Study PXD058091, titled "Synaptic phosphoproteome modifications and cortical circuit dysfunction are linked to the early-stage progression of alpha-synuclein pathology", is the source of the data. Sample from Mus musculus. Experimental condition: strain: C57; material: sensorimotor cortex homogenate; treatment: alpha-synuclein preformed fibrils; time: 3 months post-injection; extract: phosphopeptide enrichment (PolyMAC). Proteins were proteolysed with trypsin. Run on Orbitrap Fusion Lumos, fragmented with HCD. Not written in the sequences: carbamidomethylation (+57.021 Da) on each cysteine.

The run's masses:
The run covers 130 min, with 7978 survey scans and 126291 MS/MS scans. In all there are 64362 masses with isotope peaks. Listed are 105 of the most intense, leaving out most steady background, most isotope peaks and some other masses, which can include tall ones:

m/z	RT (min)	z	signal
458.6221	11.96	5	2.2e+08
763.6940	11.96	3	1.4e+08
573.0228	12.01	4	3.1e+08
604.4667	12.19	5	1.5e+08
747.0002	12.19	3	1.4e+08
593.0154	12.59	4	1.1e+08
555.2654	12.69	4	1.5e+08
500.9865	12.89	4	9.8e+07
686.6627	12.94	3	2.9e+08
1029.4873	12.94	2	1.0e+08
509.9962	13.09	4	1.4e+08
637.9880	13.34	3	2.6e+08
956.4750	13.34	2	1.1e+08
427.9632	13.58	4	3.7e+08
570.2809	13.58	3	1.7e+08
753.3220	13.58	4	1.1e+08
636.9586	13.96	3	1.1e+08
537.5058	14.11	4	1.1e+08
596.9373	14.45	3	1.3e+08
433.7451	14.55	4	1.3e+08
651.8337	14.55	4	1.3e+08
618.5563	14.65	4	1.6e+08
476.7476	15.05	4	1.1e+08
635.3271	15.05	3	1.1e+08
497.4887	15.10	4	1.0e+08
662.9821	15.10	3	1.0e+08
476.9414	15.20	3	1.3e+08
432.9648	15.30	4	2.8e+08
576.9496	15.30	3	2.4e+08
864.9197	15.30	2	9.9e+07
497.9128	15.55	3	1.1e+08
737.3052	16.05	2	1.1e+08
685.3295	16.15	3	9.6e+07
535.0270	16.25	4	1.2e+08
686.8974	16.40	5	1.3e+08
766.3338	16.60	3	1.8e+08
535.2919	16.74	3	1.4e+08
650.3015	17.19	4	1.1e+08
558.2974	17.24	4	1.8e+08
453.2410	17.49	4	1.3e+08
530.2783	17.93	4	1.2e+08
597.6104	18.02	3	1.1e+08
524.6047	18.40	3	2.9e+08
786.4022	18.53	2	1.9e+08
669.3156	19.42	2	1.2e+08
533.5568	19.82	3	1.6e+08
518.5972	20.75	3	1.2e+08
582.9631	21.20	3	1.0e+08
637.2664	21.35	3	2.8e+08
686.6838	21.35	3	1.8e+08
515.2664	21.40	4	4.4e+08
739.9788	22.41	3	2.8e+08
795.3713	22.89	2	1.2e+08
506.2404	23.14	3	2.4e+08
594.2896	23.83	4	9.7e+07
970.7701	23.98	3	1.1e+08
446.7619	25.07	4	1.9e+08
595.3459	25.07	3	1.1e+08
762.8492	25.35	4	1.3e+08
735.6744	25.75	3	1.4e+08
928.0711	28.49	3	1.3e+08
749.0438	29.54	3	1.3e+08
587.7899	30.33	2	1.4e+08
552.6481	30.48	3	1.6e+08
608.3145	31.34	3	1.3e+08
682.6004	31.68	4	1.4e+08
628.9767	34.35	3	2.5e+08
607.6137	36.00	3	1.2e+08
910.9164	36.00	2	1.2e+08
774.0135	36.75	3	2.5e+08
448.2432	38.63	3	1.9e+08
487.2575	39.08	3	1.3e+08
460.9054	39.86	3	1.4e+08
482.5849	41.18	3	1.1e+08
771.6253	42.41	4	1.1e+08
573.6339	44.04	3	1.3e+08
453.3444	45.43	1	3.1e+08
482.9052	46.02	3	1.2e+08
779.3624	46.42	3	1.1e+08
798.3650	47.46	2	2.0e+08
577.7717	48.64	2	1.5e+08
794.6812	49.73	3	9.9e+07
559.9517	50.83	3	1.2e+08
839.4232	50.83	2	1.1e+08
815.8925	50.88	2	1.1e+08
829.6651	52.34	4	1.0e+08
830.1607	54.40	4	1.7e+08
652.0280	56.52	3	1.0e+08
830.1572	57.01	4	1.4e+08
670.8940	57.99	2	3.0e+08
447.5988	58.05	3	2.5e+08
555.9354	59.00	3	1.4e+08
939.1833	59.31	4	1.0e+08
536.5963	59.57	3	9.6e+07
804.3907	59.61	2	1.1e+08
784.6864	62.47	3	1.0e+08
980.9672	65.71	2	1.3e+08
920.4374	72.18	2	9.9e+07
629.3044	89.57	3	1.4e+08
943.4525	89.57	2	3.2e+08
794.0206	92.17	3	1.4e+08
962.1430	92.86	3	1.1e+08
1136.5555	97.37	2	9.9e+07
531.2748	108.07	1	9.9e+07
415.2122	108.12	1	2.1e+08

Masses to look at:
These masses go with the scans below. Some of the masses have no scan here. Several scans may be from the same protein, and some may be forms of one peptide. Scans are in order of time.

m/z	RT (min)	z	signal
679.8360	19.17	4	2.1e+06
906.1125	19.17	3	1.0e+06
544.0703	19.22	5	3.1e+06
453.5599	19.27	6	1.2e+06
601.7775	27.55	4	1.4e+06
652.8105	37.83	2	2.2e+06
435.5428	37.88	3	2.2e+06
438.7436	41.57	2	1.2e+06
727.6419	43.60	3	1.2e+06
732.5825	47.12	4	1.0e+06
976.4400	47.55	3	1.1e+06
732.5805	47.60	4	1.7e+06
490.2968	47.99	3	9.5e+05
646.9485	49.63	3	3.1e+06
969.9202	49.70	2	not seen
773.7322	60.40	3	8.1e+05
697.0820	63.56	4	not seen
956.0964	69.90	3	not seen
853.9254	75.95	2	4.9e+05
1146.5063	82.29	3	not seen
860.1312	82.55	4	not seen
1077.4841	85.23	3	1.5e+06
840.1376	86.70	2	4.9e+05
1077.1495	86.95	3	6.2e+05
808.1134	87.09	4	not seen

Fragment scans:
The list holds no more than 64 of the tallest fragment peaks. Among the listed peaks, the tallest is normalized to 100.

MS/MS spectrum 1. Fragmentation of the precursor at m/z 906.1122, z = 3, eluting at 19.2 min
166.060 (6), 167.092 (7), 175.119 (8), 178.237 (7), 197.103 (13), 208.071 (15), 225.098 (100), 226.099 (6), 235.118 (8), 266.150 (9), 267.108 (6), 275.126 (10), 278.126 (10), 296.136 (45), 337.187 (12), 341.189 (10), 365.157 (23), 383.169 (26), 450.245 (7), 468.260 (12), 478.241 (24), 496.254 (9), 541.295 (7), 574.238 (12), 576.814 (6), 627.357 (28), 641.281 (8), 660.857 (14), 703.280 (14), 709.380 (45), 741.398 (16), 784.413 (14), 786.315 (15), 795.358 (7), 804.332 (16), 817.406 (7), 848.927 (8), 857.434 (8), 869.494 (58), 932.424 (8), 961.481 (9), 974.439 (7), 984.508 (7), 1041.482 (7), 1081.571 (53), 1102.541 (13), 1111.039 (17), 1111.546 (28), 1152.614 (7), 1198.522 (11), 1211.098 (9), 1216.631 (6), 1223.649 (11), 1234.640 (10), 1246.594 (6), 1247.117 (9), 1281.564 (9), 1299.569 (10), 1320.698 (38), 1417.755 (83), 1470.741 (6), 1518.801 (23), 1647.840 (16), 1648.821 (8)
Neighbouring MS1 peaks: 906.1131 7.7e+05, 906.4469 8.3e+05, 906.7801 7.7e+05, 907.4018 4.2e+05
Interpreted peaks: 175.12: y1; 197.10: a2; 225.10: b2; 266.15: int PPA; 267.11: int HE; 275.13: int HH; 278.13: b3-H2O; 296.14: b3; 337.19: int PPAA; 365.16: b4-H2O; 383.17: b4; 468.26: a5; 478.24: b5-H2O; 496.25: b5; 541.30: y9^2; 574.24: int PSDHH; 576.81: y10^2; 627.36: y5; 641.28: b12-H2O^2; 660.86: y12^2; 703.28: int PSDHHE; 709.38: y13^2; 741.40: y6; 795.36: b8; 869.49: y7; 932.42: b9; 961.48: y17^2; 1081.57: y9; 1102.54: y20-NH3^2; 1111.04: y20^2; 1111.55: y20^2 iso1; 1152.61: y10; 1198.52: b11; 1211.10: y22^2; 1223.65: y11; 1281.56: b12-H2O; 1299.57: b12; 1320.70: y12; 1417.76: y13; 1518.80: y14; 1647.84: y15
Ranked matches:
#1 SHASLPSDHHETPPAAPDKNPQNIR [99%]

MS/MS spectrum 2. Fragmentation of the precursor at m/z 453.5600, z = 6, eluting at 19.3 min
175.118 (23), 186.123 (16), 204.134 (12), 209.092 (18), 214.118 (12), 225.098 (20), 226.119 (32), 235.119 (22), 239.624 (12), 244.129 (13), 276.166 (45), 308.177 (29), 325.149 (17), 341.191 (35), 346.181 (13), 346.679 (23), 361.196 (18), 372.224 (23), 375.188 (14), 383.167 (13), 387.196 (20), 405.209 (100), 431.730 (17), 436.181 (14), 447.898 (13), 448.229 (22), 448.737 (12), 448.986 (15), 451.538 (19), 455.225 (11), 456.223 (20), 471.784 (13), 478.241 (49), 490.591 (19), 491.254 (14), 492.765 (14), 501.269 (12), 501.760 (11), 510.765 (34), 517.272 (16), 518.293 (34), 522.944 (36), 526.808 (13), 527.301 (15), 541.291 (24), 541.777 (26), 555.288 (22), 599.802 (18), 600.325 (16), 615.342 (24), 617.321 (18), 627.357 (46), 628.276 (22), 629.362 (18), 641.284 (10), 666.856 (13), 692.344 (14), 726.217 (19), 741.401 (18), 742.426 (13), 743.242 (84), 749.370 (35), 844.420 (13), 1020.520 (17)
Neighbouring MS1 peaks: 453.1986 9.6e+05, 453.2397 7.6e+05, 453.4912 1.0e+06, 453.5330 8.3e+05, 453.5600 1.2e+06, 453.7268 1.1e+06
The same neutral mass as scan 1, at another charge and at about the same time. Recurring here: that scan's b2, b4, y1, y5, y6 and y9^2.
Interpreted peaks: 175.12: y1; 225.10: b2; 239.62: b5-H2O^2; 361.20: y9^3; 383.17: b4; 478.24: b5-H2O; 492.77: y8^2; 541.29: y9^2; 627.36: y5; 641.28: b12-H2O^2; 741.40: y6
Ranked matches:
#1 SHASLPSDHHETPPAAPDKNPQNIR [90%]
Likely interfering peptide: DKPHVNVGTIGHVDHGK [z=4] - 204.13: y2; 244.13: b2; 341.19: y3; 456.22: y4; 555.29: y5; 692.34: y6; 749.37: y7; 1020.52: y10

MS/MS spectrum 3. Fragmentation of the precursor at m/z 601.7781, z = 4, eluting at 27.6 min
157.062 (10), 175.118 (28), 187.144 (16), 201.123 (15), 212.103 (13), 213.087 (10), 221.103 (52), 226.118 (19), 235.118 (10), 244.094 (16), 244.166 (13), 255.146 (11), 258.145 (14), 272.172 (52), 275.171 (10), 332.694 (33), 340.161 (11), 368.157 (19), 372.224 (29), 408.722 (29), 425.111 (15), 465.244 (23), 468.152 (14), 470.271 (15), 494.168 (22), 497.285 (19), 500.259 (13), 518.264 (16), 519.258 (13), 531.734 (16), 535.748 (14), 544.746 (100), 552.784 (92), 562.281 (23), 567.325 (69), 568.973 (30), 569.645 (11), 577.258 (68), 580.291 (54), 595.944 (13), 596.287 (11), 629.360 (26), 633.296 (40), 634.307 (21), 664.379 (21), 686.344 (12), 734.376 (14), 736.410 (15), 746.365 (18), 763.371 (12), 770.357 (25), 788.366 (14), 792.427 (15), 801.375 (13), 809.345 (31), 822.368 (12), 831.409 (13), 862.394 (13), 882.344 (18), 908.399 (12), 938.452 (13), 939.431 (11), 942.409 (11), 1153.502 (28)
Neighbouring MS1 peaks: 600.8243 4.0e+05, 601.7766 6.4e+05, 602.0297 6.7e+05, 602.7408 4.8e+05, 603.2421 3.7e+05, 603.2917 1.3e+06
Interpreted peaks: 175.12: y1; 255.15: y2-NH3; 272.17: y2; 577.26: y10^2; 809.35: b7; 908.40: b8; 942.41: y8; 1153.50: y10
Ranked matches:
#1 KYSNSDNVETIPNSGHMEEPR [90%]

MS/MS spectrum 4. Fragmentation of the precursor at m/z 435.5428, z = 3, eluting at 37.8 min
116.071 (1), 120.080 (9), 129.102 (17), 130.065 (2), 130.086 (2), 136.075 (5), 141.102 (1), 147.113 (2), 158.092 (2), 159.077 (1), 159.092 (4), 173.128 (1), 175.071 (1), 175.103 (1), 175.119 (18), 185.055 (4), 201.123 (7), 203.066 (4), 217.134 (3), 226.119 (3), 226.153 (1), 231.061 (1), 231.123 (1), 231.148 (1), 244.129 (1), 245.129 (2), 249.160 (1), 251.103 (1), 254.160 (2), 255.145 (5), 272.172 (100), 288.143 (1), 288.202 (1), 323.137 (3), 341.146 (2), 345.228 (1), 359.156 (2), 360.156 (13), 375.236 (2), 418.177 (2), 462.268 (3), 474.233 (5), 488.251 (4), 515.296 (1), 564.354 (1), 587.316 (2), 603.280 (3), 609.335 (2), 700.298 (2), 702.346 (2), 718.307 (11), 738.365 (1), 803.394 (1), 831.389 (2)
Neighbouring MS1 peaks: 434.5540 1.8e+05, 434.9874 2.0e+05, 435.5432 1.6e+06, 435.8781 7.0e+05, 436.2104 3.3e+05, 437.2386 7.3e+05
Interpreted peaks: 120.08: Imm-F; 158.09: y1-NH3; 173.13: int LS-CO; 175.12: y1; 201.12: int LS; 203.07: a2; 217.13: int PF-CO; 231.06: b2; 244.13: int DK; 245.13: int PF; 254.16: y2-H2O; 255.15: y2-NH3; 272.17: y2; 341.15: b3-H2O; 359.16: b3; 360.16: int PFD; 474.23: y4; 488.25: int DKPF; 587.32: y5; 603.28: b5; 700.30: b6-H2O; 702.35: y6; 718.31: b6; 803.39: a7; 831.39: b7
Ranked matches:
#1 DDKPFDLSDPR [99%]

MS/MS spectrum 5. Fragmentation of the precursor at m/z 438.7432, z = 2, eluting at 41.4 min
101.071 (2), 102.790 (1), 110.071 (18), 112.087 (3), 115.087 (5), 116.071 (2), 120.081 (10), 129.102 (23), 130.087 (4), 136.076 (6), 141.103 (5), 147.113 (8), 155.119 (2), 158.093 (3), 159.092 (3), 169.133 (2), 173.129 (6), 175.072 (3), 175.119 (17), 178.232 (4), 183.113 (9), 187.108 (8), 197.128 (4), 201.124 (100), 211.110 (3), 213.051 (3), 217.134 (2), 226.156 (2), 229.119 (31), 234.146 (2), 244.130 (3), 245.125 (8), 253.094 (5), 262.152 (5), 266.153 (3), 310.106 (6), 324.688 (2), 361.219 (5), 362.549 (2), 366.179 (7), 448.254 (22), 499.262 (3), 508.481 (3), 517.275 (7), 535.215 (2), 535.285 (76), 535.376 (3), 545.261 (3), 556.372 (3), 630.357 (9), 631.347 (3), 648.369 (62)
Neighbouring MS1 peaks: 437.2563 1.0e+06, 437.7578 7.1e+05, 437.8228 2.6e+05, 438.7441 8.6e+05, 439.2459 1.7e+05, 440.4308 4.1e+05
Interpreted peaks: 112.09: Imm-R-NH3; 158.09: y1-NH3; 175.07: int SS; 175.12: y1; 187.11: int SV; 201.12: a2; 211.11: b2-H2O; 229.12: b2; 245.13: y2-NH3; 262.15: y2; 324.69: y6^2; 361.22: y3; 448.25: y4; 517.28: y5-H2O; 535.29: y5; 630.36: y6-H2O; 631.35: y6-NH3; 648.37: y6
Ranked matches:
#1 DLLSSVSR [95%]

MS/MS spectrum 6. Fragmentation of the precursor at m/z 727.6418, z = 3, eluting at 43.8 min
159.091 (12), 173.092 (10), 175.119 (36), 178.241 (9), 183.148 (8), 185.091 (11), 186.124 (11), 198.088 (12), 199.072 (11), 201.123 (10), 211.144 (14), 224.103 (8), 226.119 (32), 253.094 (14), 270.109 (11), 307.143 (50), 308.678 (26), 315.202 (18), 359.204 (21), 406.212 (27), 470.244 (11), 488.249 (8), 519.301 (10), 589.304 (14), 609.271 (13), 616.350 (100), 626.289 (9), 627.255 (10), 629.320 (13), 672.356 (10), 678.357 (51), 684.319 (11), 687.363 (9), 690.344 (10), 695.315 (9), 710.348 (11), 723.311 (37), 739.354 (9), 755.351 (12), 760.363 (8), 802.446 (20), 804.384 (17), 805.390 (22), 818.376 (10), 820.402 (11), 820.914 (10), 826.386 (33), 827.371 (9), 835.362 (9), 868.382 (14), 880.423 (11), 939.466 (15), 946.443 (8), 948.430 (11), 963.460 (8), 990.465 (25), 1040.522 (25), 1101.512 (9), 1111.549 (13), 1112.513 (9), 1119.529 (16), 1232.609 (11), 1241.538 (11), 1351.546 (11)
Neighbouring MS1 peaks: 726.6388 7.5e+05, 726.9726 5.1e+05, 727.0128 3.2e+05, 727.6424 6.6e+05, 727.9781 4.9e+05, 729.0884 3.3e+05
Interpreted peaks: 307.14: y2; 308.68: y5^2; 406.21: y3; 470.24: int PLVC; 519.30: y4; 616.35: y5; 684.32: b6-H3PO4; 755.35: b7-H3PO4; 802.45: y7
Ranked matches:
#1 LKEDS[+79.9663]EAES[+79.9663]TESVPLVCK [35%]
#2 LKEDS[+79.9663]EAEST[+79.9663]ESVPLVCK [30%]
#3 LKEDSEAES[+79.9663]T[+79.9663]ESVPLVCK [20%]
These differ only in where the modification sits.

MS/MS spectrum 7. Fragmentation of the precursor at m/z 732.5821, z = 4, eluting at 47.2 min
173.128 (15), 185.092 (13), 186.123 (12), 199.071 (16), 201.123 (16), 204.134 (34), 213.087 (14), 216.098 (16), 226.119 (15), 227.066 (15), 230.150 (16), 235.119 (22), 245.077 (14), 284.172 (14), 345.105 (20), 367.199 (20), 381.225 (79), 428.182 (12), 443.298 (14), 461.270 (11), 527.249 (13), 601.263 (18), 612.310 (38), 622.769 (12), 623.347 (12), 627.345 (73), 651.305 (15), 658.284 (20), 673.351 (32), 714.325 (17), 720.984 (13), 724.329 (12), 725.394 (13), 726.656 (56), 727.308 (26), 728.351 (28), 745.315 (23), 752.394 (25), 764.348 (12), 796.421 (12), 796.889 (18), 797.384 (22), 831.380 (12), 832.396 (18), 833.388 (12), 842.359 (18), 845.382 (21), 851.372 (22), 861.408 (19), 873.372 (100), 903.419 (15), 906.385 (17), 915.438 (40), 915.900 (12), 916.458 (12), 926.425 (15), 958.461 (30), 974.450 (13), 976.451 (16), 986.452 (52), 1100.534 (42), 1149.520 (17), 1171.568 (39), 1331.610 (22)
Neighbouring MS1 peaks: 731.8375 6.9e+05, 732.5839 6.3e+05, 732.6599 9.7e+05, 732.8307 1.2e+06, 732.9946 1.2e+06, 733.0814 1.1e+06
Interpreted peaks: 284.17: y2; 381.23: y3; 428.18: b8-H2O^2; 601.26: b5; 623.35: y5; 658.28: b6; 724.33: b13-H2O^2; 727.31: b7-H2O; 745.32: b7; 752.39: y6; 845.38: a8; 873.37: b8; 958.46: a9; 986.45: b9; 1100.53: y9; 1149.52: b10; 1171.57: y10; 1331.61: y11
Ranked matches:
#1 AREEN[+0.9840]GSQLYTTNMCAGQYEELPHK [95%]

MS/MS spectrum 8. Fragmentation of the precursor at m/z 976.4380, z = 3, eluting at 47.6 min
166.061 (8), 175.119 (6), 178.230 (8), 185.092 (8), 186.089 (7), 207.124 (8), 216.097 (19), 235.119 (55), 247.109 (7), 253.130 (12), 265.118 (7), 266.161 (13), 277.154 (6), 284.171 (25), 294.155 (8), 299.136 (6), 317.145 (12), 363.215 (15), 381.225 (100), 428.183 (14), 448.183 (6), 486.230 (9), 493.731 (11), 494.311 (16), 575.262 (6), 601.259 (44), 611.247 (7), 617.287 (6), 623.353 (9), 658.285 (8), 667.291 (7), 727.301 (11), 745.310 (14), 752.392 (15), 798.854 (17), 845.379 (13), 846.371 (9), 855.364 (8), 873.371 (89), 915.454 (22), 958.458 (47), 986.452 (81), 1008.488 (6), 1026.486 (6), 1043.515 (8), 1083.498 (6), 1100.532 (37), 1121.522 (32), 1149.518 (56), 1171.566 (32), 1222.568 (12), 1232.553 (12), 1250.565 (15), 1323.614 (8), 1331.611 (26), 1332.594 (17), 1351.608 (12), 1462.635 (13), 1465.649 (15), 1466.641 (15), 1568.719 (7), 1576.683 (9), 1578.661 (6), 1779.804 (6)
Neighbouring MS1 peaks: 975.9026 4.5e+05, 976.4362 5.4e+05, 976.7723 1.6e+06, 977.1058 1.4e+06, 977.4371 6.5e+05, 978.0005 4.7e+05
The same neutral mass as scan 7, in a different charge state and at about the same time. Recurring here: that scan's b10, y2, y3, y5, y6, y9, y10 and y11.
Interpreted peaks: 186.09: int GQ; 207.12: int PH-CO; 216.10: int SQ; 235.12: int PH; 247.11: int YT-H2O; 265.12: int YT; 266.16: y2-H2O; 277.15: int LY; 284.17: y2; 299.14: int TTN-H2O; 317.15: int TTN; 363.22: y3-H2O; 381.23: y3; 428.18: b8-H2O^2; 448.18: int TTNM; 486.23: b4; 493.73: b9^2; 494.31: y4; 575.26: b10^2; 601.26: b5; 623.35: y5; 658.29: b6; 727.30: b7-H2O; 745.31: b7; 752.39: y6; 798.85: b14^2; 845.38: a8; 855.36: b8-H2O; 873.37: b8; 915.45: y7; 958.46: a9; 986.45: b9; 1026.49: y8-NH3; 1043.52: y8; 1083.50: y9-NH3; 1100.53: y9; 1121.52: a10; 1149.52: b10; 1171.57: y10; 1222.57: a11; 1232.55: b11-H2O; 1250.57: b11; 1323.61: a12; 1331.61: y11; 1351.61: b12; 1462.64: y12; 1465.65: b13; 1466.64: b13 iso1; 1576.68: y13; 1578.66: b14-H2O
Ranked matches:
#1 AREEN[+0.9840]GSQLYTTNMCAGQYEELPHK [99%]

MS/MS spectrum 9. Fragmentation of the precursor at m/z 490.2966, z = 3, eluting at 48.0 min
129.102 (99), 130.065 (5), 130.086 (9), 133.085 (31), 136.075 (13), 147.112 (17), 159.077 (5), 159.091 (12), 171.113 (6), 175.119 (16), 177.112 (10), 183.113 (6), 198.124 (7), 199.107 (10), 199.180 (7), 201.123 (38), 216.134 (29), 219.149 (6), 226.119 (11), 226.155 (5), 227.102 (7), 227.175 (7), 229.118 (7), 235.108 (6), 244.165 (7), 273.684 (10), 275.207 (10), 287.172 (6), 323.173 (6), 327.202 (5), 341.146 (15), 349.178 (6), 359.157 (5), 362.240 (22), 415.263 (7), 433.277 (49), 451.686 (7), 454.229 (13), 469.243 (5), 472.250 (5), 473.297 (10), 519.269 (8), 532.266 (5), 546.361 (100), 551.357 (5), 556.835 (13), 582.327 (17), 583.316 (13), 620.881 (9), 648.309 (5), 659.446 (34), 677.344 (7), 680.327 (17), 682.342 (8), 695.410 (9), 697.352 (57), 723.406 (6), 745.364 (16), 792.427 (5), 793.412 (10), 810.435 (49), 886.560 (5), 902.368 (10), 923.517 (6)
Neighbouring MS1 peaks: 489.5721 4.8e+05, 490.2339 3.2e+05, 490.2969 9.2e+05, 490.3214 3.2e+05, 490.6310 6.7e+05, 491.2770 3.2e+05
Interpreted peaks: 129.10: y1-H2O; 130.09: y1-NH3; 147.11: y1; 216.13: y2-H2O; 349.18: b6^2; 454.23: b4; 582.33: b5; 659.45: y6; 680.33: b6-NH3; 697.35: b6; 792.43: b7-H2O; 793.41: b7-NH3; 810.44: b7
Ranked matches:
#1 NLPEKDLKALISK [80%]
#2 PREISNLLVATKK [5%]
The fragments do not clearly separate these candidates.

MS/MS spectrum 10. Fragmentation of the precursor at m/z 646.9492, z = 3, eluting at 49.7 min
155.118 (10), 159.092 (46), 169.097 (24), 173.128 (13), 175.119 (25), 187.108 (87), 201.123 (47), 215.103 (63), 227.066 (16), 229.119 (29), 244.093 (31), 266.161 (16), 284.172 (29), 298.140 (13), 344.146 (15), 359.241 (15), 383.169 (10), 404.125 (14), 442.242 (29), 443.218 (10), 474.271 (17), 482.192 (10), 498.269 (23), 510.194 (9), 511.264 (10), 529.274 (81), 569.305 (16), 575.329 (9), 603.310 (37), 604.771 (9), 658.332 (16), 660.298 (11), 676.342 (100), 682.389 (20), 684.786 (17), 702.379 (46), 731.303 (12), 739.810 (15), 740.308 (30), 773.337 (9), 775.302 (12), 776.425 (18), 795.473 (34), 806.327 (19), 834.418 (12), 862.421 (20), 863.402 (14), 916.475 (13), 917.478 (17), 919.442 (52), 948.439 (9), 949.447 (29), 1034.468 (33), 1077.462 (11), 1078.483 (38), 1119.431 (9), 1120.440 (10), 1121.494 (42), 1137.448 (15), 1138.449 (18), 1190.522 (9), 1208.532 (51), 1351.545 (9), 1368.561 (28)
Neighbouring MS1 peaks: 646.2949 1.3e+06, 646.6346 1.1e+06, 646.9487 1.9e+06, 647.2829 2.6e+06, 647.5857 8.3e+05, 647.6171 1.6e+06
Interpreted peaks: 159.09: Imm-W; 187.11: a2; 201.12: int DI-CO; 215.10: b2; 229.12: int DI; 244.09: int DQ; 266.16: y2-H2O; 284.17: y2; 344.15: int DID; 383.17: int SGTH; 404.13: int DQC; 442.24: y4; 443.22: b4; 511.26: y5-H2O; 529.27: y5; 604.77: y11^2; 658.33: y6-H2O; 676.34: y6; 684.79: y12^2; 731.30: b6; 739.81: y13-H2O^2; 740.31: y13-NH3^2; 806.33: y14^2; 862.42: y7; 919.44: y8; 1034.47: y9; 1121.49: y10; 1190.52: y11-H2O; 1208.53: y11; 1351.55: y12-NH3; 1368.56: y12
Ranked matches:
#1 VDIDQCSSDGWFSGTHK [99%]
Likely interfering peptide: EDGAHPADTQDVVEDALR [z=3] - 175.12: y1; 359.24: y3; 474.27: y4; 510.19: b5; 603.31: y5; 702.38: y6; 916.48: y8; 1137.45: b11

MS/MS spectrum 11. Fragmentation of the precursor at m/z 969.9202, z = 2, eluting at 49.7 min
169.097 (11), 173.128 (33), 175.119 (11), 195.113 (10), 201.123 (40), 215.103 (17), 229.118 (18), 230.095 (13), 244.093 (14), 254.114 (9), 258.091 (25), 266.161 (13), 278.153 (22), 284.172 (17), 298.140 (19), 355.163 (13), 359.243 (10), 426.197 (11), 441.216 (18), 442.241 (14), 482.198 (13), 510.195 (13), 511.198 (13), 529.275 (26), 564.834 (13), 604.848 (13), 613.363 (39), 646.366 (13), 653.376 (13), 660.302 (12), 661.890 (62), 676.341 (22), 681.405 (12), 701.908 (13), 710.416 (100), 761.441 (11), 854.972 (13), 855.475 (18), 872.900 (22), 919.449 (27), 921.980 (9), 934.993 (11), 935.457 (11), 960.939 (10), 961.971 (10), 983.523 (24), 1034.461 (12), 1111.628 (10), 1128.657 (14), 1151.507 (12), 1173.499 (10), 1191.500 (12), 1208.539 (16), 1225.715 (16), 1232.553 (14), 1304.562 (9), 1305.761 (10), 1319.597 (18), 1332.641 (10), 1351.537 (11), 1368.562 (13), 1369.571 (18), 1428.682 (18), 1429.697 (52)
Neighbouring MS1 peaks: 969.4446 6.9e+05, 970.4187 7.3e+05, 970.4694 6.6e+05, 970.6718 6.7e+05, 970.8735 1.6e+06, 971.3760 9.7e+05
The same neutral mass as scan 10, in a different charge state and at about the same time. Recurring here: scan 10's y2, y4, y5, y6, y8, y9, y11 and y12.
Interpreted peaks: 215.10: b2; 266.16: y2-H2O; 284.17: y2; 442.24: y4; 529.28: y5; 676.34: y6; 919.45: y8; 1034.46: y9; 1191.50: y11-NH3; 1208.54: y11; 1351.54: y12-NH3; 1368.56: y12; 1369.57: y12 iso1
Ranked matches:
#1 VDIDQCSSDGWFSGTHK [99%]

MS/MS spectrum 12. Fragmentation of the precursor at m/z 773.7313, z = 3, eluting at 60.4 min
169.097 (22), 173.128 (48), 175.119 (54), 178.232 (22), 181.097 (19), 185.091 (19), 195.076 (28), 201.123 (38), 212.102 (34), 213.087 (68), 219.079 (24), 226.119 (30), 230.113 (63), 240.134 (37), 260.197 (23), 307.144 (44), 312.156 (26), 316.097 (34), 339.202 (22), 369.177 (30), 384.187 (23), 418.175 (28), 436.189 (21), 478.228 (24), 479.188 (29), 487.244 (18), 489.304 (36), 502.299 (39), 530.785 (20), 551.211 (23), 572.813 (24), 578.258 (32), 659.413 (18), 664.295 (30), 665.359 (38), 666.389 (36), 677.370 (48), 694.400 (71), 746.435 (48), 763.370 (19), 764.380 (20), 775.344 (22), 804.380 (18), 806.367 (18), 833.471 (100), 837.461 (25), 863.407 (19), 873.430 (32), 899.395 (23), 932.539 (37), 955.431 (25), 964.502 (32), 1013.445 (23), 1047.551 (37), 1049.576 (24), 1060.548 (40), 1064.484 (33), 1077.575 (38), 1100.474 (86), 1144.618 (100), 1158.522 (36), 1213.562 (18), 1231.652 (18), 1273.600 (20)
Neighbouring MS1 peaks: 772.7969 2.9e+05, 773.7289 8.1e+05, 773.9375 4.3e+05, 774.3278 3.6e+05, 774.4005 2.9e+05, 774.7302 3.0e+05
Interpreted peaks: 260.20: y2; 312.16: int PDV; 384.19: int PTAN; 479.19: int S[+79.9663]LPT; 489.30: y4; 572.81: y11^2; 659.41: y6; 665.36: y13^2; 694.40: b6-H3PO4; 746.44: y7; 775.34: b6-NH3; 833.47: y8; 932.54: y9; 1047.55: y10; 1077.58: b10-H3PO4; 1144.62: y11; 1158.52: b10-NH3
Ranked matches:
#1 QQRVS[+79.9663]LPTANPDVSSGITQIK [95%]

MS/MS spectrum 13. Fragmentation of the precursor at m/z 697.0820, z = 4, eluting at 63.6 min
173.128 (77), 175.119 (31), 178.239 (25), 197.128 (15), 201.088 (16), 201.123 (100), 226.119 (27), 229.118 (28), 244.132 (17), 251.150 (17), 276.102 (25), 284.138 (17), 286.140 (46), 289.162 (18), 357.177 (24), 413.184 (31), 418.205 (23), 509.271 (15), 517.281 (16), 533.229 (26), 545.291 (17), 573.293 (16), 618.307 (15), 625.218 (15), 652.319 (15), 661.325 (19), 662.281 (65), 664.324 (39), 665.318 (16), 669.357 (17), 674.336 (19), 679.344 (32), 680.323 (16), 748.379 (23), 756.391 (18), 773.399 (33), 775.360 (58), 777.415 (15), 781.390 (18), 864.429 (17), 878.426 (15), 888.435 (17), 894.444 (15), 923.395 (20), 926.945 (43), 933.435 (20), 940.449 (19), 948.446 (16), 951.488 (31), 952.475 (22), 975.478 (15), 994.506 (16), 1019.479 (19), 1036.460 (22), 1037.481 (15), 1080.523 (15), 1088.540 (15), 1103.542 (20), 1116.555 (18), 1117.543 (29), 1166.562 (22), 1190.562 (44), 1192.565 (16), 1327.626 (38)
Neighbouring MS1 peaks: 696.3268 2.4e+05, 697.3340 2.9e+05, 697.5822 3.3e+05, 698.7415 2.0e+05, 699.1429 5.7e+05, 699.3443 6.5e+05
Interpreted peaks: 173.13: a2; 175.12: y1; 201.12: b2; 229.12: int ID; 251.15: int IH; 284.14: int PW; 289.16: y2; 413.18: int PWE; 418.21: y3; 533.23: y4; 545.29: b5; 618.31: y15^3; 662.28: y5; 664.32: y11^2; 674.34: b6; 756.39: b7-NH3; 773.40: b7; 775.36: y6; 878.43: y14^2; 888.44: y7; 926.95: y15^2; 933.44: b8; 940.45: b16-H2O^2; 975.48: y8; 1103.54: y9; 1190.56: y10; 1327.63: y11
Ranked matches:
#1 SIDKTEVCPWEIHSQSLLEDENR [99%]

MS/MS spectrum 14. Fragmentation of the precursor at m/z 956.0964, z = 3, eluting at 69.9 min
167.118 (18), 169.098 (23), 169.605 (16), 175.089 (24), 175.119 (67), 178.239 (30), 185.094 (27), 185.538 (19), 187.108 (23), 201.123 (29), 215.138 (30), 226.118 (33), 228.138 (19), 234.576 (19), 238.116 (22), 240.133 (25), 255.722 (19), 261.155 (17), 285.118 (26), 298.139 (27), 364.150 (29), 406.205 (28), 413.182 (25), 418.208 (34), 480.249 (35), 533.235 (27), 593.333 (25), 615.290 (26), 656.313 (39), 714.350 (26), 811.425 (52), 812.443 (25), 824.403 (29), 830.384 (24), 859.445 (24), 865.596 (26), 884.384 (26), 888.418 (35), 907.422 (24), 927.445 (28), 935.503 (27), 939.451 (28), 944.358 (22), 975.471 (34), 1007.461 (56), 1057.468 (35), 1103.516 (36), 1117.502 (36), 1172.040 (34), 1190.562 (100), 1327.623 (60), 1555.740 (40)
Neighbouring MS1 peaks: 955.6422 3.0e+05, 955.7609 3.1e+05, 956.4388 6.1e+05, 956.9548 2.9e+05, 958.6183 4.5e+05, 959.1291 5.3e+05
Interpreted peaks: 175.12: y1; 298.14: b3-H3PO4; 413.18: int PWE; 418.21: y3; 533.24: y4; 975.47: y8; 1190.56: y10; 1327.62: y11
Ranked matches:
#1 S[+79.9663]IDKTEVCPWEIHSQSLLEDENR at M+1 [55%]
#2 SIDKT[+79.9663]EVCPWEIHSQSLLEDENR at M+1 [35%]
These differ only in where the modification sits.

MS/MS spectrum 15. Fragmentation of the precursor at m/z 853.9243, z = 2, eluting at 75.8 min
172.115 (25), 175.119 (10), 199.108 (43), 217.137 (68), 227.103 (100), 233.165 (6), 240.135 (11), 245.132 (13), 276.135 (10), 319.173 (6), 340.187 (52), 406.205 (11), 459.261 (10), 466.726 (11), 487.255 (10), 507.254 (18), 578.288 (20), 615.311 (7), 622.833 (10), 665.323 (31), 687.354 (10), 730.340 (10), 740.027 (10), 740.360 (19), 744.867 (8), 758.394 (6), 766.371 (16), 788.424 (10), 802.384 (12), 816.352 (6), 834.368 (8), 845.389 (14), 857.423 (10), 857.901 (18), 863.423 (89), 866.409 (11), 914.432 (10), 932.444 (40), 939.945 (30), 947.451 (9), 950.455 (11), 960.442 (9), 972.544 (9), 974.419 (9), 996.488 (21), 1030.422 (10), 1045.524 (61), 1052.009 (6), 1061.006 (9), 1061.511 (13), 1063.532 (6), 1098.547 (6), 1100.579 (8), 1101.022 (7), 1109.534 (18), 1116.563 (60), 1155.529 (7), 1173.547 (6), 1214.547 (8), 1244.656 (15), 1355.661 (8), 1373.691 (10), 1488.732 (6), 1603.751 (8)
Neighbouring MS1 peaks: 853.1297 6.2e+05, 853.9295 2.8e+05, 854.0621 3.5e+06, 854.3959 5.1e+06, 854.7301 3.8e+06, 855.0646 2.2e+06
Interpreted peaks: 175.12: y1; 788.42: y7; 972.54: y9; 1214.55: b12-H2O
Ranked matches:
#1 GFGTDEQAIVDVVSNR [60%]
#2 PAAAVGMAGSFTDAERR [5%]
The fragments do not clearly separate these candidates.

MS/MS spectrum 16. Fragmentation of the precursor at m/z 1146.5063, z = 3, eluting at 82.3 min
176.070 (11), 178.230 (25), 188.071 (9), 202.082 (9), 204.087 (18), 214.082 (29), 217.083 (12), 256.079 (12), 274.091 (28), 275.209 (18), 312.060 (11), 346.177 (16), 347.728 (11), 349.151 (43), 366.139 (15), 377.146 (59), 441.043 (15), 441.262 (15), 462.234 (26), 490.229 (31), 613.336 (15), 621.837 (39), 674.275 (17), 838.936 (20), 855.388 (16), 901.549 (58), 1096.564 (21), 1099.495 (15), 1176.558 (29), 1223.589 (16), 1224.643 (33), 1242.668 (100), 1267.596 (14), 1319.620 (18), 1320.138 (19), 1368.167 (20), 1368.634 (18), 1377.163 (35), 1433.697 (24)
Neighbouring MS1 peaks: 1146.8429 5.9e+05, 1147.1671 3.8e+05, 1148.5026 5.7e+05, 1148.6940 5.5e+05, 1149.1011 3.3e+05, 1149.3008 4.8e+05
Interpreted peaks: 202.08: int NS; 214.08: b3-H3PO4; 217.08: int SE; 275.21: y2; 312.06: b3; 377.15: b4-H3PO4; 490.23: b5-H3PO4; 621.84: y10^2; 838.94: y14-H3PO4^2; 901.55: y7; 1242.67: y10; 1368.63: y23^2
Ranked matches:
#1 SGS[+79.9663]YLNSSINSAWSEHS[+79.9663]LDPEDIRDELKK [55%]
#2 S[+79.9663]GSYLNSSINSAWSEHS[+79.9663]LDPEDIRDELKK [20%]
These differ only in where the modification sits.

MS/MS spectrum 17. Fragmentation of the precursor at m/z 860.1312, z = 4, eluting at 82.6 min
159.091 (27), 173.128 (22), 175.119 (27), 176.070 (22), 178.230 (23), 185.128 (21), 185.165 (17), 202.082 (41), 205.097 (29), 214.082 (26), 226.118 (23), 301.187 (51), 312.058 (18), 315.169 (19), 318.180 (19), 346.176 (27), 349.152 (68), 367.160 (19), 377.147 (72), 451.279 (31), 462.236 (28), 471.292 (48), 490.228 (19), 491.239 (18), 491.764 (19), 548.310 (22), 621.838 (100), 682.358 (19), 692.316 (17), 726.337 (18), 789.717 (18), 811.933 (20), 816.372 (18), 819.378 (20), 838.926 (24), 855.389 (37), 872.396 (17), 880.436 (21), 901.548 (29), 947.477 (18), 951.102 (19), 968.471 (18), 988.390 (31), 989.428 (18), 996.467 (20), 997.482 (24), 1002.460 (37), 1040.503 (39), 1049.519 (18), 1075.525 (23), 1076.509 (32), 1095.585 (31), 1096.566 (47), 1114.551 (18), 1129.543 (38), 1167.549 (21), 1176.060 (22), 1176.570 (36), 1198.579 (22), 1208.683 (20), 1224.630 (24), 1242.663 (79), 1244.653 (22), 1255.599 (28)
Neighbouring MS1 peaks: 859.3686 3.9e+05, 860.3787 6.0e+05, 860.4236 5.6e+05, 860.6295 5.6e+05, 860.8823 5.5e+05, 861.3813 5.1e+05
Interpreted peaks: 159.09: Imm-W; 214.08: b3-H3PO4; 301.19: y7^3; 312.06: b3; 377.15: b4-H3PO4; 451.28: y7^2; 490.23: b5-H3PO4; 621.84: y10^2; 726.34: y17^3; 819.38: y13^2; 838.93: y14-H3PO4^2; 901.55: y7; 1075.53: y18-H3PO4^2; 1176.06: y20-H3PO4^2; 1176.57: y20-H3PO4^2 iso1; 1242.66: y10
Ranked matches:
#1 S[+79.9663]GSYLNSSINSAWSEHS[+79.9663]LDPEDIRDELKK [35%]
#2 SGS[+79.9663]YLNSSINSAWSEHS[+79.9663]LDPEDIRDELKK [30%]
#3 S[+79.9663]GSYLNSSINSAWS[+79.9663]EHSLDPEDIRDELKK [10%]
#4 SGS[+79.9663]YLNSSINSAWS[+79.9663]EHSLDPEDIRDELKK [10%]
These differ only in where the modification sits.

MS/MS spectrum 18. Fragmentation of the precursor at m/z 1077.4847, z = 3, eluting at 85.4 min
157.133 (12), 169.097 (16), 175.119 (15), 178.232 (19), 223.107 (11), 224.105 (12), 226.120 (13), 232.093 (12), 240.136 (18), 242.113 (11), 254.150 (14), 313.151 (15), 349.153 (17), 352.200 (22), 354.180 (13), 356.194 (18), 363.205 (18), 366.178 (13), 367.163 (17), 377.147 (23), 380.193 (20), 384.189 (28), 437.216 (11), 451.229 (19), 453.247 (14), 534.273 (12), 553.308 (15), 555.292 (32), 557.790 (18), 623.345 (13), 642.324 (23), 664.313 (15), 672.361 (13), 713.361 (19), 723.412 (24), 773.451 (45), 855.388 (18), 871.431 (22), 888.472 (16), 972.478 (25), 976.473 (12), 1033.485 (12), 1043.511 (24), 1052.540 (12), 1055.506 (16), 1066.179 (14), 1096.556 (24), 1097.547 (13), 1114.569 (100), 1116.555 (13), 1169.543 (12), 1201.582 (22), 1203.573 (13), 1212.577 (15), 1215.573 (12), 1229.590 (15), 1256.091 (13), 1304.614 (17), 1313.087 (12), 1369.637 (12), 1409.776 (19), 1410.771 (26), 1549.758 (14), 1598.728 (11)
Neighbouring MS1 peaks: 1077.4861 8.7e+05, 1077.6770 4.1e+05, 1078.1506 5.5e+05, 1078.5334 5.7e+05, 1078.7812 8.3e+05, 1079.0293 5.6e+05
Interpreted peaks: 232.09: b3; 377.15: b4-H2O; 557.79: y9^2; 773.45: y6; 888.47: y7; 1096.56: y9-H2O; 1097.55: y9-NH3; 1114.57: y9; 1169.54: y20-NH3^2; 1212.58: y10-NH3; 1229.59: y10; 1256.09: y22-H3PO4^2; 1369.64: y24-H3PO4^2; 1549.76: y13-NH3
Ranked matches:
#1 SGSYLNS[+79.9663]SIN[+0.9840]SAWSEHSLDPEDIRDELK [20%]
#2 SGSYLNSSINSAWS[+79.9663]EHSLDPEDIRDELK at M+1 [15%]
#3 SGSYLNS[+79.9663]SINSAWSEHSLDPEDIRDELK at M+1 [10%]
#4 SGSYLNSSINSAWSEHS[+79.9663]LDPEDIRDELK at M+1 [10%]

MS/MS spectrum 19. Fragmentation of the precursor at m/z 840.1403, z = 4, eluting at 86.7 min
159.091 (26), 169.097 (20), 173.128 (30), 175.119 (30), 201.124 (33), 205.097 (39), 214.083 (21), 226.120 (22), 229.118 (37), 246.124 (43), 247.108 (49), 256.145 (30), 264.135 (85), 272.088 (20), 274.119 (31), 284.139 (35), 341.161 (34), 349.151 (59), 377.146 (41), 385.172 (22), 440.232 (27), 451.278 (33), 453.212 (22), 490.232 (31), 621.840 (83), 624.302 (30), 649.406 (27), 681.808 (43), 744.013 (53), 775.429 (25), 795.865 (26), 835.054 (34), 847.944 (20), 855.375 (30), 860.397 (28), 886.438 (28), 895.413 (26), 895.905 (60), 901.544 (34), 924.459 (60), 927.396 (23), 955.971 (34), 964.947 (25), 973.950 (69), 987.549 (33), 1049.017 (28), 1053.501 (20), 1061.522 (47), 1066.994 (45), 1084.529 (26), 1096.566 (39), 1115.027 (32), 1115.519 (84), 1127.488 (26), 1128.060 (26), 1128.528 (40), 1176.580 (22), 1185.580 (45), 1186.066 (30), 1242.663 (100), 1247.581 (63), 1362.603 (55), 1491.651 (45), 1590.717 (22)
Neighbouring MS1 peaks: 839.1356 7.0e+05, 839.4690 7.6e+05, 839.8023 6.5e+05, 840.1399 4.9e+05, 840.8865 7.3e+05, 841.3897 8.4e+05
Interpreted peaks: 159.09: Imm-W; 214.08: b3-H3PO4; 377.15: b4-H3PO4; 451.28: y7^2; 453.21: int HSLD; 490.23: b5-H3PO4; 621.84: y10^2; 847.94: y14^2; 901.54: y7; 955.97: y16^2; 1049.02: y17^2; 1084.53: y18^2; 1128.06: y19^2; 1176.58: y20-NH3^2; 1242.66: y10
Ranked matches:
#1 S[+79.9663]GSYLNSSINSAWSEHSLDPEDIRDELKK [40%]
#2 SGS[+79.9663]YLNSSINSAWSEHSLDPEDIRDELKK [30%]
#3 SGSYLNSS[+79.9663]INSAWSEHSLDPEDIRDELKK [5%]
#4 SGSYLNS[+79.9663]SINSAWSEHSLDPEDIRDELKK [5%]
These differ only in where the modification sits.

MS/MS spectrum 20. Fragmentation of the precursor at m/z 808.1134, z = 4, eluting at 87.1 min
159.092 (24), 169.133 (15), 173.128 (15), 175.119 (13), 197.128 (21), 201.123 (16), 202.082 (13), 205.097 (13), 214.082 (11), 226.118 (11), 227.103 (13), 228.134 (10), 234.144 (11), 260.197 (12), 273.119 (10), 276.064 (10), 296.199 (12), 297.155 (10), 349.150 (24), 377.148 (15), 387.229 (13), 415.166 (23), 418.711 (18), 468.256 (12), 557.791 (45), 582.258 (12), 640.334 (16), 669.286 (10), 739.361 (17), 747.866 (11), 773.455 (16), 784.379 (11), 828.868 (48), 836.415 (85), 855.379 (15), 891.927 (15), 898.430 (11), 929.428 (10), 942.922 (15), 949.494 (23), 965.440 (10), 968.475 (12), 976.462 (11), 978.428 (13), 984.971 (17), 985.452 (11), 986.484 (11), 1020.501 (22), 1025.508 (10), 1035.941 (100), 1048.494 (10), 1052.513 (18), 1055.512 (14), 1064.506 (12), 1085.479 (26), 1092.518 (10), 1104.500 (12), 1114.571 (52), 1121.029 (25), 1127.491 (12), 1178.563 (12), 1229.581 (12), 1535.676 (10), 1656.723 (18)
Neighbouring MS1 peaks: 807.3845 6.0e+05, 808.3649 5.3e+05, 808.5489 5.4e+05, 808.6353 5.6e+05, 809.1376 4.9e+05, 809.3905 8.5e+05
Interpreted peaks: 159.09: Imm-W; 214.08: b3-H3PO4; 260.20: y2; 273.12: int NSA; 377.15: b4-H3PO4; 387.23: y6^2; 557.79: y9^2; 773.46: y6; 891.93: y15^2; 976.46: y16-NH3^2; 984.97: y16^2; 1020.50: y17^2; 1114.57: y9; 1121.03: y19^2; 1229.58: y10
Ranked matches:
#1 S[+79.9663]GSYLNSSINSAWSEHSLDPEDIRDELK [35%]
#2 SGS[+79.9663]YLNSSINSAWSEHSLDPEDIRDELK [25%]
#3 SGSYLNS[+79.9663]SINSAWSEHSLDPEDIRDELK [15%]
#4 SGSYLNSS[+79.9663]INSAWSEHSLDPEDIRDELK [10%]
These differ only in where the modification sits.

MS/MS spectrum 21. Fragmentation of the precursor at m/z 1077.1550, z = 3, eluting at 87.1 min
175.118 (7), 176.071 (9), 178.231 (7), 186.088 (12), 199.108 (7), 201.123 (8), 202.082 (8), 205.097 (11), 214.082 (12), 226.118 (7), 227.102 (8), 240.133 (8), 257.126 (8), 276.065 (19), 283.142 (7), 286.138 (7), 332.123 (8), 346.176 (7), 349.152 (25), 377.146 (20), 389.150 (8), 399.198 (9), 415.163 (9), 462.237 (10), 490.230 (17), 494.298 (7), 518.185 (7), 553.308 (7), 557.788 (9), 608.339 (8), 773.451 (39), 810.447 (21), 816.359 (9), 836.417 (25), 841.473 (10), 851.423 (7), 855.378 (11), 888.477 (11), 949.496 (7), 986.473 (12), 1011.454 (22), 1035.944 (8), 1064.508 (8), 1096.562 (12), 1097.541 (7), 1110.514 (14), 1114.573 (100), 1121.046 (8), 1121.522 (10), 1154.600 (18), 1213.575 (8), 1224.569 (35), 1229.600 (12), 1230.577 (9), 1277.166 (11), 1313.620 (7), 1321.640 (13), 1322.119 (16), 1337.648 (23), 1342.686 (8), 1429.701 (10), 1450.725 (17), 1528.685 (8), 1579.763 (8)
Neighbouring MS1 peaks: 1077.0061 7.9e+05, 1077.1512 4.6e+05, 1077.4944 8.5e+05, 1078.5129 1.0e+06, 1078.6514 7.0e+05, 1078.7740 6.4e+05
Interpreted peaks: 214.08: b3-H3PO4; 377.15: b4-H3PO4; 490.23: b5-H3PO4; 557.79: y9^2; 773.45: y6; 888.48: y7; 1096.56: y9-H2O; 1097.54: y9-NH3; 1114.57: y9; 1229.60: y10; 1342.69: y11; 1429.70: y12
Ranked matches:
#1 SGS[+79.9663]YLNSSINSAWSEHSLDPEDIRDELK [40%]
#2 S[+79.9663]GSYLNSSINSAWSEHSLDPEDIRDELK [35%]
#3 SGSYLNSSINSAWS[+79.9663]EHSLDPEDIRDELK [5%]
These differ only in where the modification sits.
Likely interfering peptide: GQCDLELINVCNENSLFK [z=2] - 186.09: b2; 494.30: y4; 608.34: y5; 816.36: b7; 851.42: y7; 1011.45: y8; 1224.57: y10; 1337.65: y11

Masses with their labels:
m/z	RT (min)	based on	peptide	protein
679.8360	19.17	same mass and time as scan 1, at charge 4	SHASLPSDHHETPPAAPDKNPQNIR	Chl1
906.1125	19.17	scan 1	SHASLPSDHHETPPAAPDKNPQNIR	Chl1
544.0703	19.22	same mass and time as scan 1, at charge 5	SHASLPSDHHETPPAAPDKNPQNIR	Chl1
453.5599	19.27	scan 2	SHASLPSDHHETPPAAPDKNPQNIR	Chl1
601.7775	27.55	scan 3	KYSNSDNVETIPNSGHMEEPR	Gpr158
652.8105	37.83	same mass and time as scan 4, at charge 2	DDKPFDLSDPR	Chl1
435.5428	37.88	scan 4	DDKPFDLSDPR	Chl1
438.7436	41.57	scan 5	DLLSSVSR	Anxa7
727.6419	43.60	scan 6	LKEDS[+79.9663]EAES[+79.9663]TESVPLVCK (site uncertain)	Gpr158
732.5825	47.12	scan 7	AREEN[+0.9840]GSQLYTTNMCAGQYEELPHK	Gpr158
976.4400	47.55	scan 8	AREEN[+0.9840]GSQLYTTNMCAGQYEELPHK	Gpr158
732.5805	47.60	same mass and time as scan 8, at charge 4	AREEN[+0.9840]GSQLYTTNMCAGQYEELPHK	Gpr158
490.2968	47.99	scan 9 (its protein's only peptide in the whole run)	NLPEKDLKALISK (uncertain)	Calm4, if the peptide is right (rests on one peptide)
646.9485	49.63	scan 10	VDIDQCSSDGWFSGTHK	Gpr158
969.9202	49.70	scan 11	VDIDQCSSDGWFSGTHK	Gpr158
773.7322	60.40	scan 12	QQRVS[+79.9663]LPTANPDVSSGITQIK	Gpr158
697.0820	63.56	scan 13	SIDKTEVCPWEIHSQSLLEDENR	Gpr158
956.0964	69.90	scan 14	S[+79.9663]IDKTEVCPWEIHSQSLLEDENR at M+1 (site uncertain)	Gpr158
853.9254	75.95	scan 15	GFGTDEQAIVDVVSNR (uncertain)	Anxa7, if the peptide is right
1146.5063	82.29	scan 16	SGS[+79.9663]YLNSSINSAWSEHS[+79.9663]LDPEDIRDELKK (uncertain)	Gpr158, if the peptide is right
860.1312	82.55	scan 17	S[+79.9663]GSYLNSSINSAWSEHS[+79.9663]LDPEDIRDELKK (site uncertain)	Gpr158
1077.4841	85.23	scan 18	SGSYLNS[+79.9663]SIN[+0.9840]SAWSEHSLDPEDIRDELK (only a guess)	Gpr158, if the peptide is right
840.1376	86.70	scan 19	S[+79.9663]GSYLNSSINSAWSEHSLDPEDIRDELKK (site uncertain)	Gpr158
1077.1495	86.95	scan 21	SGS[+79.9663]YLNSSINSAWSEHSLDPEDIRDELK (only a guess)	Gpr158, if the peptide is right
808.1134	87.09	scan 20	S[+79.9663]GSYLNSSINSAWSEHSLDPEDIRDELK (site uncertain)	Gpr158

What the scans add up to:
- Scans 1, 2 and 4: 2 peptides of Neural cell adhesion molecule L1-like protein (Chl1, P70232). These scans cover residues 72-82 and 695-719 of its 1209 residues.
- Scans 3, 6, 7, 8, 10, 11, 12, 13, 14, 17, 19 and 20: 8 peptides of Metabotropic glycine receptor (Gpr158, Q8C419). These scans cover residues 313-329, 692-720, 861-878, 942-962, 972-992, 1059-1081 and 1093-1117 of its 1200 residues. Scans 16, 18 and 21 may belong here too.